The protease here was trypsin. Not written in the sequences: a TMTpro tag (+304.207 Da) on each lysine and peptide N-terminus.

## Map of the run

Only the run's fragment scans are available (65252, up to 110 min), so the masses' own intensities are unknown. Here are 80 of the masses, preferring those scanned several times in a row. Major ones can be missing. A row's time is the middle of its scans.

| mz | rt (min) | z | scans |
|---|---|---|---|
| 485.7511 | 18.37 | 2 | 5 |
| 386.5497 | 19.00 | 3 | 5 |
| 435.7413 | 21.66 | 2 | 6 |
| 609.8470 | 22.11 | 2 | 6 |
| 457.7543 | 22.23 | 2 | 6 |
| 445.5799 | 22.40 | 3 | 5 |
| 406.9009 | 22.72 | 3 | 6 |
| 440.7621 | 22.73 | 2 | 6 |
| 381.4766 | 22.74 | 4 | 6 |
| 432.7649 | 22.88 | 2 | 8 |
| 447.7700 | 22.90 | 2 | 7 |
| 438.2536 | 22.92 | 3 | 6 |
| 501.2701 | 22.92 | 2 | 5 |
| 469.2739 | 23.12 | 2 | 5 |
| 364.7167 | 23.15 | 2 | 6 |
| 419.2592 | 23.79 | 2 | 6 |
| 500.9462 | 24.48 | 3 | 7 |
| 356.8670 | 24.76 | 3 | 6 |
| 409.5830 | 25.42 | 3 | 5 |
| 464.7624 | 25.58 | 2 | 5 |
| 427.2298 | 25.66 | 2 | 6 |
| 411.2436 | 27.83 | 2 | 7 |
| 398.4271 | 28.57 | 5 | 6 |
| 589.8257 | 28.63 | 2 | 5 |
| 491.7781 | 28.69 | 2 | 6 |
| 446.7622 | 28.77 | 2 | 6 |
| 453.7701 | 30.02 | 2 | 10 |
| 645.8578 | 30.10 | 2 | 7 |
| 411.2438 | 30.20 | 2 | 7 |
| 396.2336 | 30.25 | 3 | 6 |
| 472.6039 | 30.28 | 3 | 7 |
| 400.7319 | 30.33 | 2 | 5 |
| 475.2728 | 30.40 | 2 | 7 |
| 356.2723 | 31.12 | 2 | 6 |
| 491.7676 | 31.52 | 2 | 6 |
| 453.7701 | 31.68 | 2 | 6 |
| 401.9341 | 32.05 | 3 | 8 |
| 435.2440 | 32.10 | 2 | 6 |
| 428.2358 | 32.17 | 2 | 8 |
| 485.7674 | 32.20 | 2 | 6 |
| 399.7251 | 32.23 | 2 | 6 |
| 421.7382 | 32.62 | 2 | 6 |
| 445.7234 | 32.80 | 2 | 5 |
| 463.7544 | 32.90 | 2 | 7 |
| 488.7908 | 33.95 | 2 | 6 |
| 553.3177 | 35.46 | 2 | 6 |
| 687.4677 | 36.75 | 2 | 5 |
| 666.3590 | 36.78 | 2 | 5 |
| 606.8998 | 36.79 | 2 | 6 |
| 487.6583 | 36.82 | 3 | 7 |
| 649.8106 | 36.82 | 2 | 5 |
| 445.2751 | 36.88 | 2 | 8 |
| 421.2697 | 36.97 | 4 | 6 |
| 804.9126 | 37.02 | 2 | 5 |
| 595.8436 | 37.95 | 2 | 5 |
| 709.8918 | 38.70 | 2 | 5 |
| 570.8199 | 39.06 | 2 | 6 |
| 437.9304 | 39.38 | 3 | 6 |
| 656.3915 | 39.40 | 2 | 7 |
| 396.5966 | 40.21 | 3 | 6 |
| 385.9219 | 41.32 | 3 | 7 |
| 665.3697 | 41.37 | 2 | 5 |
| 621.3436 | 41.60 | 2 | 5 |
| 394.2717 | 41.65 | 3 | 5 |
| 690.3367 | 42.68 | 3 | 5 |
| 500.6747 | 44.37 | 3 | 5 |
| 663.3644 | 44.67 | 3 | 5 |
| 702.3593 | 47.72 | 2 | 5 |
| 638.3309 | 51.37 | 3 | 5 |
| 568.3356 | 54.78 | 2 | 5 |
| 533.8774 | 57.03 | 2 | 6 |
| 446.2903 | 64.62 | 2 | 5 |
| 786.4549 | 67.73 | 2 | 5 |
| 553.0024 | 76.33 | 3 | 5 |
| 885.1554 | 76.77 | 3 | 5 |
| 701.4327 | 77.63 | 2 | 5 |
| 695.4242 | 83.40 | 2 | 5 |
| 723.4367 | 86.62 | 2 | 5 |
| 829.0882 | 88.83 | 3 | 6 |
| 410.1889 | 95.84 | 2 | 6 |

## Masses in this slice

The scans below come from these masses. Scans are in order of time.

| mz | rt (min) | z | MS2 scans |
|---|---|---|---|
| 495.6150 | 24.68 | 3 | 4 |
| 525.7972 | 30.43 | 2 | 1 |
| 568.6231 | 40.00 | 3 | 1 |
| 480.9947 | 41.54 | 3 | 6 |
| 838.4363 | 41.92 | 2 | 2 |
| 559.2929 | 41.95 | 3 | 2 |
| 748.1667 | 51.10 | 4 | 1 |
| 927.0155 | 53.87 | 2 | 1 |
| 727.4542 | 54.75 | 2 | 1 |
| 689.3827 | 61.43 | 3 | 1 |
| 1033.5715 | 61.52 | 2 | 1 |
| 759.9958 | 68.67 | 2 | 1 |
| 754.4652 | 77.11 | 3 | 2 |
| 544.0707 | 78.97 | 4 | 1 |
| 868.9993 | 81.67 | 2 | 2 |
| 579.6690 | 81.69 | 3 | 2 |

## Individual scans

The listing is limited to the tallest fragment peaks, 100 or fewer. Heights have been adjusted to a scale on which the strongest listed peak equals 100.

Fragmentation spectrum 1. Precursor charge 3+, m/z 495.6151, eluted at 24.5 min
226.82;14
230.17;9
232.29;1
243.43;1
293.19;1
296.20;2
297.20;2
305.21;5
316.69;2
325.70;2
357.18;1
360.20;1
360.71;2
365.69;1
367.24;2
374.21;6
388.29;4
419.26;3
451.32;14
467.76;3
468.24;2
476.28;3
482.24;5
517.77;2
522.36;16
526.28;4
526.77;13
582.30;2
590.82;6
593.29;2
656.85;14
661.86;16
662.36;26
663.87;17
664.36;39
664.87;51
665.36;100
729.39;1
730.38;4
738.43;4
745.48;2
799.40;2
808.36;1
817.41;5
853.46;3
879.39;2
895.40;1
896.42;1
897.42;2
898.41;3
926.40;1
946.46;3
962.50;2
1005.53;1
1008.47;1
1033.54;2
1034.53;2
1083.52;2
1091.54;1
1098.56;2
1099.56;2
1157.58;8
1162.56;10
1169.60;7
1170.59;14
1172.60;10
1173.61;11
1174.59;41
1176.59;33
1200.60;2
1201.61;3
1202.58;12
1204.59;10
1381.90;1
Interpretation: NGRDSEAK
P(correct): 0.90
Peak labels: {"451.32": "y1", "522.36": "y2", "738.43": "y4", "853.46": "y5", "419.26": "b1", "476.28": "b2", "316.69": "b3^2+", "374.21": "b4^2+", "482.24": "b6^2+", "1034.53": "b7", "729.39": "b4-H2O", "730.38": "b4-NH3", "365.69": "b4-NH3^2+", "817.41": "b5-NH3", "946.46": "b6-NH3", "305.21": "intact tag"}

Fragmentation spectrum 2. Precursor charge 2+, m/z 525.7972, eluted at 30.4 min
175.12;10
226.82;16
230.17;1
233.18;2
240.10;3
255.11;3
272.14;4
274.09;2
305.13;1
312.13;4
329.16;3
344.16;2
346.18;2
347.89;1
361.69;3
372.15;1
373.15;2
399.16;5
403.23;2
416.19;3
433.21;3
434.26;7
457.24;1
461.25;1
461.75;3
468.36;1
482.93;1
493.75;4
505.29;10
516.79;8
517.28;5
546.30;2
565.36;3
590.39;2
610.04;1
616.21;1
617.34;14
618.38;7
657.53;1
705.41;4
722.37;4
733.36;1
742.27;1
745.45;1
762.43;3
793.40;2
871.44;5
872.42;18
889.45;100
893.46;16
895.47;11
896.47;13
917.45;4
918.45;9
Interpretation: EALSGNR
P(correct): 0.99
Peak labels: {"175.12": "y1", "346.18": "y3", "433.21": "y4", "546.30": "y5", "617.34": "y6", "434.26": "b1", "505.29": "b2", "618.38": "b3", "705.41": "b4", "762.43": "b5", "272.14": "y2-NH3", "329.16": "y3-NH3", "416.19": "y4-NH3", "590.39": "a3", "516.79": "p-H2O^2+", "517.28": "p-NH3^2+"}

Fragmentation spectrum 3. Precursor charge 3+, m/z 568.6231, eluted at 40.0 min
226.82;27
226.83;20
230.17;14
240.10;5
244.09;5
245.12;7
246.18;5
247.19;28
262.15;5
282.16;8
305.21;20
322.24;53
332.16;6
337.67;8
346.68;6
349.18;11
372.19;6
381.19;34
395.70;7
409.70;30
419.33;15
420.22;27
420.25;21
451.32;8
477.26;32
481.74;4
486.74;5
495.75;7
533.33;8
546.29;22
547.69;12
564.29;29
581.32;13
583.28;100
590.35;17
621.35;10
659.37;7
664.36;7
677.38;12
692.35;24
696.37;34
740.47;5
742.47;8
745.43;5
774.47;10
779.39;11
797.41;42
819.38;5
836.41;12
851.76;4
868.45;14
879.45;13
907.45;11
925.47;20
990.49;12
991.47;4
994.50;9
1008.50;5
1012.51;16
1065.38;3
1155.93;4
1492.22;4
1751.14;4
Interpretation: N[Deamidated]GSQSGATLYASSR
P(correct): 0.98
Peak labels: {"262.15": "y2", "349.18": "y3", "420.22": "y4", "583.28": "y5", "696.37": "y6", "797.41": "y7", "868.45": "y8", "925.47": "y9", "1012.51": "y10", "420.25": "b1", "477.26": "b2", "564.29": "b3", "692.35": "b4", "779.39": "b5", "836.41": "b6", "1008.50": "b8", "245.12": "y2-NH3", "332.16": "y3-NH3", "994.50": "y10-H2O", "546.29": "b3-H2O", "819.38": "b6-NH3", "990.49": "b8-H2O", "991.47": "b8-NH3", "664.36": "a4", "305.21": "intact tag"}

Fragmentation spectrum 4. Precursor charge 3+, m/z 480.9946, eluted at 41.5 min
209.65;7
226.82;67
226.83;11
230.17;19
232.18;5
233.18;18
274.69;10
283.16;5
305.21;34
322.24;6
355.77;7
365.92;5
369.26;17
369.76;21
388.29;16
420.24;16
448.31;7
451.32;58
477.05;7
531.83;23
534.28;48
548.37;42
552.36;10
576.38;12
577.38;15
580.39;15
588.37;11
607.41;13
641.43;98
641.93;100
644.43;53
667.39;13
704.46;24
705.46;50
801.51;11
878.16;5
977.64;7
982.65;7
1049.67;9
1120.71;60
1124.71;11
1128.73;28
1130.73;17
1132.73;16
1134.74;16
Interpretation: unassigned

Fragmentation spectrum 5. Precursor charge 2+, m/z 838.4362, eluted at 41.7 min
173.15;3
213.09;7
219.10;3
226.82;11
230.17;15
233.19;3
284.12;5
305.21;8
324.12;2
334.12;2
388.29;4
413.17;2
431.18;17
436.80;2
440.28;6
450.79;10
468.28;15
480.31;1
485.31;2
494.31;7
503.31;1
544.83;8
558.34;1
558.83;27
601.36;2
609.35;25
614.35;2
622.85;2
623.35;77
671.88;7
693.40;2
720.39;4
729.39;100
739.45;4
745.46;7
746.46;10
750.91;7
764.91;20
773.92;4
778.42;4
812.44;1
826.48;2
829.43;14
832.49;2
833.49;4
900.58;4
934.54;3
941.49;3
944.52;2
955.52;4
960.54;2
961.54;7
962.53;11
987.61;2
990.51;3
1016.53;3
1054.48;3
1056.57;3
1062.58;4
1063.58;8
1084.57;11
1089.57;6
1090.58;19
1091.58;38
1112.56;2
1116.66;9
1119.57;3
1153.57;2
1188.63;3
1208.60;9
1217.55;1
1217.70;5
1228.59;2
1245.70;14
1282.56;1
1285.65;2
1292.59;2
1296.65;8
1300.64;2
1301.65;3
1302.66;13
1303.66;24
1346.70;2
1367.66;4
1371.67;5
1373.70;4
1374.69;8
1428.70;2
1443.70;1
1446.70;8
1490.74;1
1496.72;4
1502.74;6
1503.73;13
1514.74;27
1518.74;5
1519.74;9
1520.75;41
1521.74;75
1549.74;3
Interpretation: YKSEEPDAE
P(correct): 0.99
Peak labels: {"219.10": "y2", "334.12": "y3", "431.18": "y4", "1208.60": "y8", "468.28": "b1", "900.58": "b2", "987.61": "b3", "1116.66": "b4", "558.83": "b4^2+", "1245.70": "b5", "623.35": "b5^2+", "671.88": "b6^2+", "729.39": "b7^2+", "764.91": "b8^2+", "413.17": "y4-H2O", "614.35": "b5-H2O^2+", "720.39": "b7-H2O^2+", "440.28": "a1", "1217.70": "a5", "829.43": "p-H2O^2+", "284.12": "internal PDA", "778.42": "internal KSEE", "305.21": "intact tag"}

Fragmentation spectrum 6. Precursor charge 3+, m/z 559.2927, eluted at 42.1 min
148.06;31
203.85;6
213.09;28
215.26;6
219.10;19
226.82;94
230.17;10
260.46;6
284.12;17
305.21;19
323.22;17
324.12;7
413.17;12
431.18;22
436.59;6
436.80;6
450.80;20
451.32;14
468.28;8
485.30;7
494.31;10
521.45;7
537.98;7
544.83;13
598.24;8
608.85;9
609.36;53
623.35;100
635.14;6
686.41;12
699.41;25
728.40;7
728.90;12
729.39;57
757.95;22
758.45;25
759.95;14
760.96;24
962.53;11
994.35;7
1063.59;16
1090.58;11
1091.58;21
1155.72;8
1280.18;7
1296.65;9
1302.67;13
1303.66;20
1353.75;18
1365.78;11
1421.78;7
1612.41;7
Same neutral mass as scan 5, in a different charge state and at about the same time. Recurring here: that scan's b1, b5^2+, b7^2+, y2 and y4.
Interpretation: YKSEEPDAE
P(correct): 0.99
Peak labels: {"148.06": "y1", "219.10": "y2", "431.18": "y4", "468.28": "b1", "450.80": "b2^2+", "494.31": "b3^2+", "623.35": "b5^2+", "729.39": "b7^2+", "413.17": "y4-H2O", "485.30": "b3-H2O^2+", "284.12": "internal PDA", "305.21": "intact tag"}

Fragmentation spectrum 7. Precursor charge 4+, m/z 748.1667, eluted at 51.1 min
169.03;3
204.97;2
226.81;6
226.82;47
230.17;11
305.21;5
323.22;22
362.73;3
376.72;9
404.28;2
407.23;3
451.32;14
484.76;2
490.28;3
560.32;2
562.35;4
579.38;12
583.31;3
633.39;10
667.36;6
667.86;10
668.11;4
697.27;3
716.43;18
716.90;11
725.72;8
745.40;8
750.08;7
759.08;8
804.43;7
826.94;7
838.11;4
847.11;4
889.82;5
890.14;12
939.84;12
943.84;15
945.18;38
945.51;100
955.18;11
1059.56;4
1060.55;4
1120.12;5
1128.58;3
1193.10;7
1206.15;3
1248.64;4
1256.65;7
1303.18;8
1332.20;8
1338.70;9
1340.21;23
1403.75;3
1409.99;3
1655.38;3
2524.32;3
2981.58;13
Interpretation: none found

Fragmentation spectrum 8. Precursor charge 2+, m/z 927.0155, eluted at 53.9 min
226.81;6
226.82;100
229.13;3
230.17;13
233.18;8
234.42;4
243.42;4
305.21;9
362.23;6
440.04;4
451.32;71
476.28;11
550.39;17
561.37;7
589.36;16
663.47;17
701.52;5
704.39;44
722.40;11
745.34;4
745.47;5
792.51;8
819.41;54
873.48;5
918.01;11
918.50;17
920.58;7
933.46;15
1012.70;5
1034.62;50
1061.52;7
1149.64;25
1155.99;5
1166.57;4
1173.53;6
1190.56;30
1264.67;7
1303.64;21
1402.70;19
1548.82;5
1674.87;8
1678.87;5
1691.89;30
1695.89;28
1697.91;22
Interpretation: GNLDN[Deamidated]NQELVK
P(correct): 0.99
Peak labels: {"451.32": "y1", "550.39": "y2", "663.47": "y3", "792.51": "y4", "1034.62": "y6", "1149.64": "y7", "1264.67": "y8", "362.23": "b1", "476.28": "b2", "589.36": "b3", "704.39": "b4", "819.41": "b5", "933.46": "b6", "1061.52": "b7", "1190.56": "b8", "1303.64": "b9", "1402.70": "b10", "1173.53": "b8-NH3", "561.37": "a3", "918.01": "p-H2O^2+", "918.50": "p-NH3^2+", "305.21": "intact tag"}

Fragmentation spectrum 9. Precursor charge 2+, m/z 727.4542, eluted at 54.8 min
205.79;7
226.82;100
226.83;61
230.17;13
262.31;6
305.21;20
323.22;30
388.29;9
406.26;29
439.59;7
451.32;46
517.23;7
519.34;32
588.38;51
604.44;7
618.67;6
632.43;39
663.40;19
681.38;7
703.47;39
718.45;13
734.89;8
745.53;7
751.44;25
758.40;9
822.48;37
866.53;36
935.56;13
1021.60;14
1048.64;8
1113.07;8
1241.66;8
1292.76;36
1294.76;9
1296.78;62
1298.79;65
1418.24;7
Interpretation: TLIAYHK
P(correct): 0.99
Peak labels: {"451.32": "y1", "588.38": "y2", "751.44": "y3", "822.48": "y4", "935.56": "y5", "1048.64": "y6", "406.26": "b1", "519.34": "b2", "632.43": "b3", "703.47": "b4", "866.53": "b5", "604.44": "a3", "718.45": "p-H2O^2+", "305.21": "intact tag"}

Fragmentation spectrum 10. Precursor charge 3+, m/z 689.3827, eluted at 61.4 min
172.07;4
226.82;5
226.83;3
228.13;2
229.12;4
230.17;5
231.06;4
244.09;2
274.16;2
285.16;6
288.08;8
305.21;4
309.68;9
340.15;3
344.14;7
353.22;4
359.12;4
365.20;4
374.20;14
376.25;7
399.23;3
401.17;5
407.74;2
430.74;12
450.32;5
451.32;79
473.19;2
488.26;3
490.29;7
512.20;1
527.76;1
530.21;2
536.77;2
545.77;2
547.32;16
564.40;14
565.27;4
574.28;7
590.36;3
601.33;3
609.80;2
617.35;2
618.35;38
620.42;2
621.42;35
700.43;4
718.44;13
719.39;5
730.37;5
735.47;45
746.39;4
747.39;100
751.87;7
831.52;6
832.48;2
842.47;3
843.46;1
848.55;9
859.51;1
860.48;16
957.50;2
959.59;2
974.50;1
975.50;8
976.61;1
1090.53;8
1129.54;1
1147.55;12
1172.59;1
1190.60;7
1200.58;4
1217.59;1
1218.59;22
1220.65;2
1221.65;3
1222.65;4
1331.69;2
Interpretation: ANGAEIDDGAINGIK
P(correct): 0.99
Peak labels: {"451.32": "y1", "564.40": "y2", "621.42": "y3", "735.47": "y4", "848.55": "y5", "976.61": "y7", "376.25": "b1", "490.29": "b2", "547.32": "b3", "618.35": "b4", "747.39": "b5", "860.48": "b6", "975.50": "b7", "1090.53": "b8", "1147.55": "b9", "1218.59": "b10", "1331.69": "b11", "718.44": "y4-NH3", "831.52": "y5-NH3", "959.59": "y7-NH3", "601.33": "b4-NH3", "730.37": "b5-NH3", "842.47": "b6-H2O", "843.46": "b6-NH3", "957.50": "b7-H2O", "1129.54": "b9-H2O", "1200.58": "b10-H2O", "590.36": "a4", "1190.60": "a10", "172.07": "internal NG", "228.13": "internal IN", "229.12": "internal ID", "231.06": "internal DD", "244.09": "internal DGA", "285.16": "internal ING", "288.08": "internal DDG", "344.14": "internal IDD", "359.12": "internal DDGA", "401.17": "internal IDDG", "473.19": "internal EIDD", "305.21": "intact tag"}

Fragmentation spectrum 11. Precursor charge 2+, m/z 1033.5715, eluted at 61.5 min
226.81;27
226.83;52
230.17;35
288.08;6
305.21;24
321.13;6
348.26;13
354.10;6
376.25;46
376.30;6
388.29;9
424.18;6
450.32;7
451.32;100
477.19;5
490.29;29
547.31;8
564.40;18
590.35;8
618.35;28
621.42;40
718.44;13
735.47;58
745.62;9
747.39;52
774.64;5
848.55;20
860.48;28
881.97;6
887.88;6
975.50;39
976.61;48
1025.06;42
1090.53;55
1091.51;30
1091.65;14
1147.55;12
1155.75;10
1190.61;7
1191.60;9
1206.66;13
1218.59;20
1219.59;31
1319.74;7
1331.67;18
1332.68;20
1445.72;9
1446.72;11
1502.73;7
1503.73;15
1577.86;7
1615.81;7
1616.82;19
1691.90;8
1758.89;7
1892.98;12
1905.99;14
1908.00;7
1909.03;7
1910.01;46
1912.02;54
The same neutral mass as scan 10, at another charge and at about the same time. The peaks in common include that scan's b10, b11, y1, y2, y3, y4, y5 and y7.
Interpretation: ANGAEIDDGAINGIK
P(correct): 0.99
Peak labels: {"451.32": "y1", "564.40": "y2", "621.42": "y3", "735.47": "y4", "848.55": "y5", "976.61": "y7", "1206.66": "y9", "1319.74": "y10", "376.25": "b1", "490.29": "b2", "547.31": "b3", "618.35": "b4", "747.39": "b5", "860.48": "b6", "975.50": "b7", "1090.53": "b8", "1147.55": "b9", "1218.59": "b10", "1331.67": "b11", "1445.72": "b12", "1502.73": "b13", "1615.81": "b14", "718.44": "y4-NH3", "348.26": "a1", "590.35": "a4", "1025.06": "p-NH3^2+", "288.08": "internal DDG", "305.21": "intact tag", "1332.68": "b11 M+1", "1446.72": "b12 M+1"}

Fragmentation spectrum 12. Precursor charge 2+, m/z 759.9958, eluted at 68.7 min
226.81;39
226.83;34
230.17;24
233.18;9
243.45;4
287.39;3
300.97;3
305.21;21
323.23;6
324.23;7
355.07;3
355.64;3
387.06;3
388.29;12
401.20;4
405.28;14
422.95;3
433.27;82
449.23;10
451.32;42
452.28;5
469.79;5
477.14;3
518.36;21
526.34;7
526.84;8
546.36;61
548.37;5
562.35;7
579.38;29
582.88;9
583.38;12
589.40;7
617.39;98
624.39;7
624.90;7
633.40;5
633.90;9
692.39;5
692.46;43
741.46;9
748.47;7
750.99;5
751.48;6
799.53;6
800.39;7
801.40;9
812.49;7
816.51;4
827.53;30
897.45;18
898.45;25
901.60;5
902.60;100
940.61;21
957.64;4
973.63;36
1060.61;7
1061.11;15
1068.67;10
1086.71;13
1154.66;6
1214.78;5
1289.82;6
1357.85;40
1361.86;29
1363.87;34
Interpretation: QIAPILQK
P(correct): 0.98
Peak labels: {"451.32": "y1", "579.38": "y2", "692.46": "y3", "902.60": "y5", "973.63": "y6", "1086.71": "y7", "433.27": "b1", "546.36": "b2", "617.39": "b3", "827.53": "b5", "940.61": "b6", "1068.67": "b7", "562.35": "y2-NH3", "405.28": "a1", "518.36": "a2", "589.40": "a3", "799.53": "a5", "750.99": "p-H2O^2+", "751.48": "p-NH3^2+", "324.23": "internal PIL", "452.28": "internal PILQ", "305.21": "intact tag"}

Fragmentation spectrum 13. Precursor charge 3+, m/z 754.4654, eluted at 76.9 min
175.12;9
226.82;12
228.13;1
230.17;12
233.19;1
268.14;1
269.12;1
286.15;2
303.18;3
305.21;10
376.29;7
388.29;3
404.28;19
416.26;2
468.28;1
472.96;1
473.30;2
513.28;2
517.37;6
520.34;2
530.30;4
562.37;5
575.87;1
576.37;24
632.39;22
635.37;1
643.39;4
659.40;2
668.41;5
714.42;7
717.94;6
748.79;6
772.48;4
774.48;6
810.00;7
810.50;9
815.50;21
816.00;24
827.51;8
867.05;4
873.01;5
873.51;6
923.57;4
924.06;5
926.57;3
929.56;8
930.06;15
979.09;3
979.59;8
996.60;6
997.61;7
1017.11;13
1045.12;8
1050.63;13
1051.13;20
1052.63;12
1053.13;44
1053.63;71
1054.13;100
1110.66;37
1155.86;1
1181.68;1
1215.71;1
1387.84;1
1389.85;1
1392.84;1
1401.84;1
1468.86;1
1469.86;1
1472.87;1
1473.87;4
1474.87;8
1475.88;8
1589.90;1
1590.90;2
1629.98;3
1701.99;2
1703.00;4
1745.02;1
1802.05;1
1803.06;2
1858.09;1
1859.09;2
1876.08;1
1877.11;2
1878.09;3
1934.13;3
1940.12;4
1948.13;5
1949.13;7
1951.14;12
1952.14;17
Interpretation: VLDSKPSVLALNIQR
P(correct): 0.99
Peak labels: {"175.12": "y1", "303.18": "y2", "416.26": "y3", "530.30": "y4", "643.39": "y5", "714.42": "y6", "827.51": "y7", "926.57": "y8", "1110.66": "y10", "1629.98": "y12", "815.50": "y12^2+", "1745.02": "y13", "873.01": "y13^2+", "1858.09": "y14", "929.56": "y14^2+", "404.28": "b1", "517.37": "b2", "632.39": "b3", "576.37": "b5^2+", "668.41": "b7^2+", "717.94": "b8^2+", "774.48": "b9^2+", "810.00": "b10^2+", "923.57": "b12^2+", "286.15": "y2-NH3", "513.28": "y4-NH3", "659.40": "b7-H2O^2+", "376.29": "a1", "748.79": "p-NH3^3+", "468.28": "internal PSVLA", "635.37": "internal DSK", "305.21": "intact tag", "810.50": "b10^2+ M+1", "816.00": "y12^2+ M+1", "873.51": "y13^2+ M+1", "924.06": "b12^2+ M+1", "930.06": "y14^2+ M+1", "1859.09": "y14 M+1"}

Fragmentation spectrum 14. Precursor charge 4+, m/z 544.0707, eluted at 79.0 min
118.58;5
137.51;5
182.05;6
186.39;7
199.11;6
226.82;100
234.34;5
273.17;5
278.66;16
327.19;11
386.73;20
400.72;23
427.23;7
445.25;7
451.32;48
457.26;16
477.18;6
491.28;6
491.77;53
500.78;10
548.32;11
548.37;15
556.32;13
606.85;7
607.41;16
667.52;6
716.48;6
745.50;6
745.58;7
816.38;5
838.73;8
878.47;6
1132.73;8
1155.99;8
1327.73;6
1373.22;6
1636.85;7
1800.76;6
Interpretation: HNPFLSLVPEQGVK
P(correct): 0.99
Peak labels: {"451.32": "y1", "607.41": "y3", "556.32": "b2", "278.66": "b2^2+", "327.19": "b3^2+", "400.72": "b4^2+", "457.26": "b5^2+", "500.78": "b6^2+", "491.77": "b6-H2O^2+", "548.32": "b7-H2O^2+", "445.25": "internal PFLS"}

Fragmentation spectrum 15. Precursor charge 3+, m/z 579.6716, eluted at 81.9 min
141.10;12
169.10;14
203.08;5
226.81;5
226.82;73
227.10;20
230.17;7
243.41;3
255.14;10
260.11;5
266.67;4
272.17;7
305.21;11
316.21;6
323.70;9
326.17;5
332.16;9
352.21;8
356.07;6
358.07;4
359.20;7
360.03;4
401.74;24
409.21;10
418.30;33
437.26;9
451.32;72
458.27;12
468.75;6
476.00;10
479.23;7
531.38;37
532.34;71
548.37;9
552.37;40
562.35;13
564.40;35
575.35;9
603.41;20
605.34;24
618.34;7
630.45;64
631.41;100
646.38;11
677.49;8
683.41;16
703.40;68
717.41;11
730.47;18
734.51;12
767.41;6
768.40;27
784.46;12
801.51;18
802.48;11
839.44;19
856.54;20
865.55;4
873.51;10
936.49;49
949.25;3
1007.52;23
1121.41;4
Interpretation: INVVAPAYFVSPR
P(correct): 0.99
Peak labels: {"272.17": "y2", "359.20": "y3", "458.27": "y4", "605.34": "y5", "768.40": "y6", "839.44": "y7", "936.49": "y8", "468.75": "y8^2+", "1007.52": "y9", "418.30": "b1", "532.34": "b2", "631.41": "b3", "730.47": "b4", "801.51": "b5", "255.14": "y2-NH3", "603.41": "a3", "332.16": "internal PAY", "479.23": "internal PAYF", "305.21": "intact tag"}
Probably mixed in: ILVPEVTMTK (3+, m/z 580.36): y1 451.32, b2 531.38, y2 552.37, b3 630.45, y3 683.41, y4 784.46, b5 856.54

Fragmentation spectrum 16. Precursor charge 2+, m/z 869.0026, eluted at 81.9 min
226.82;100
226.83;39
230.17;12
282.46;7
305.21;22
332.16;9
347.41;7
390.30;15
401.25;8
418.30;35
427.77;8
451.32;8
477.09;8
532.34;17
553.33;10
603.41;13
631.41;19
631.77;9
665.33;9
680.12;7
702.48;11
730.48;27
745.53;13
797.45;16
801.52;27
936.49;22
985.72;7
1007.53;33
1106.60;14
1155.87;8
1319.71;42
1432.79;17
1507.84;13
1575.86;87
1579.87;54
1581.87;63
The same neutral mass as scan 15, at another charge and at about the same time. Recurring here: that scan's b1, b2, b3, b4, b5, y8 and y9.
Interpretation: INVVAPAYFVSPR
P(correct): 0.90
Peak labels: {"936.49": "y8", "1007.53": "y9", "1106.60": "y10", "1319.71": "y12", "418.30": "b1", "532.34": "b2", "631.41": "b3", "730.48": "b4", "801.52": "b5", "390.30": "a1", "603.41": "a3", "702.48": "a4", "332.16": "internal PAY", "665.33": "internal PAYFVS", "305.21": "intact tag"}

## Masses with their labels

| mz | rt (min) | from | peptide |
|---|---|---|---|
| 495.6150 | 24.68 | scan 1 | NGRDSEAK |
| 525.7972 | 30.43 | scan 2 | EALSGNR |
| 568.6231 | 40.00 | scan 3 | N[Deamidated]GSQSGATLYASSR |
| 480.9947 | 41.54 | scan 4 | unknown |
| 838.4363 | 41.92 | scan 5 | YKSEEPDAE |
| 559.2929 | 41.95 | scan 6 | YKSEEPDAE |
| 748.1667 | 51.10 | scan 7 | unknown |
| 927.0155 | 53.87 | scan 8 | GNLDN[Deamidated]NQELVK |
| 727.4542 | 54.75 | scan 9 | TLIAYHK |
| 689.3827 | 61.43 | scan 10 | ANGAEIDDGAINGIK |
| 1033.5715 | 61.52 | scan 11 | ANGAEIDDGAINGIK |
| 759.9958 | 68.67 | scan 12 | QIAPILQK |
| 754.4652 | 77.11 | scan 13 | VLDSKPSVLALNIQR |
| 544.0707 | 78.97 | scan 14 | HNPFLSLVPEQGVK |
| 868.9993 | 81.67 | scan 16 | INVVAPAYFVSPR |
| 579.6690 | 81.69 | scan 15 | INVVAPAYFVSPR |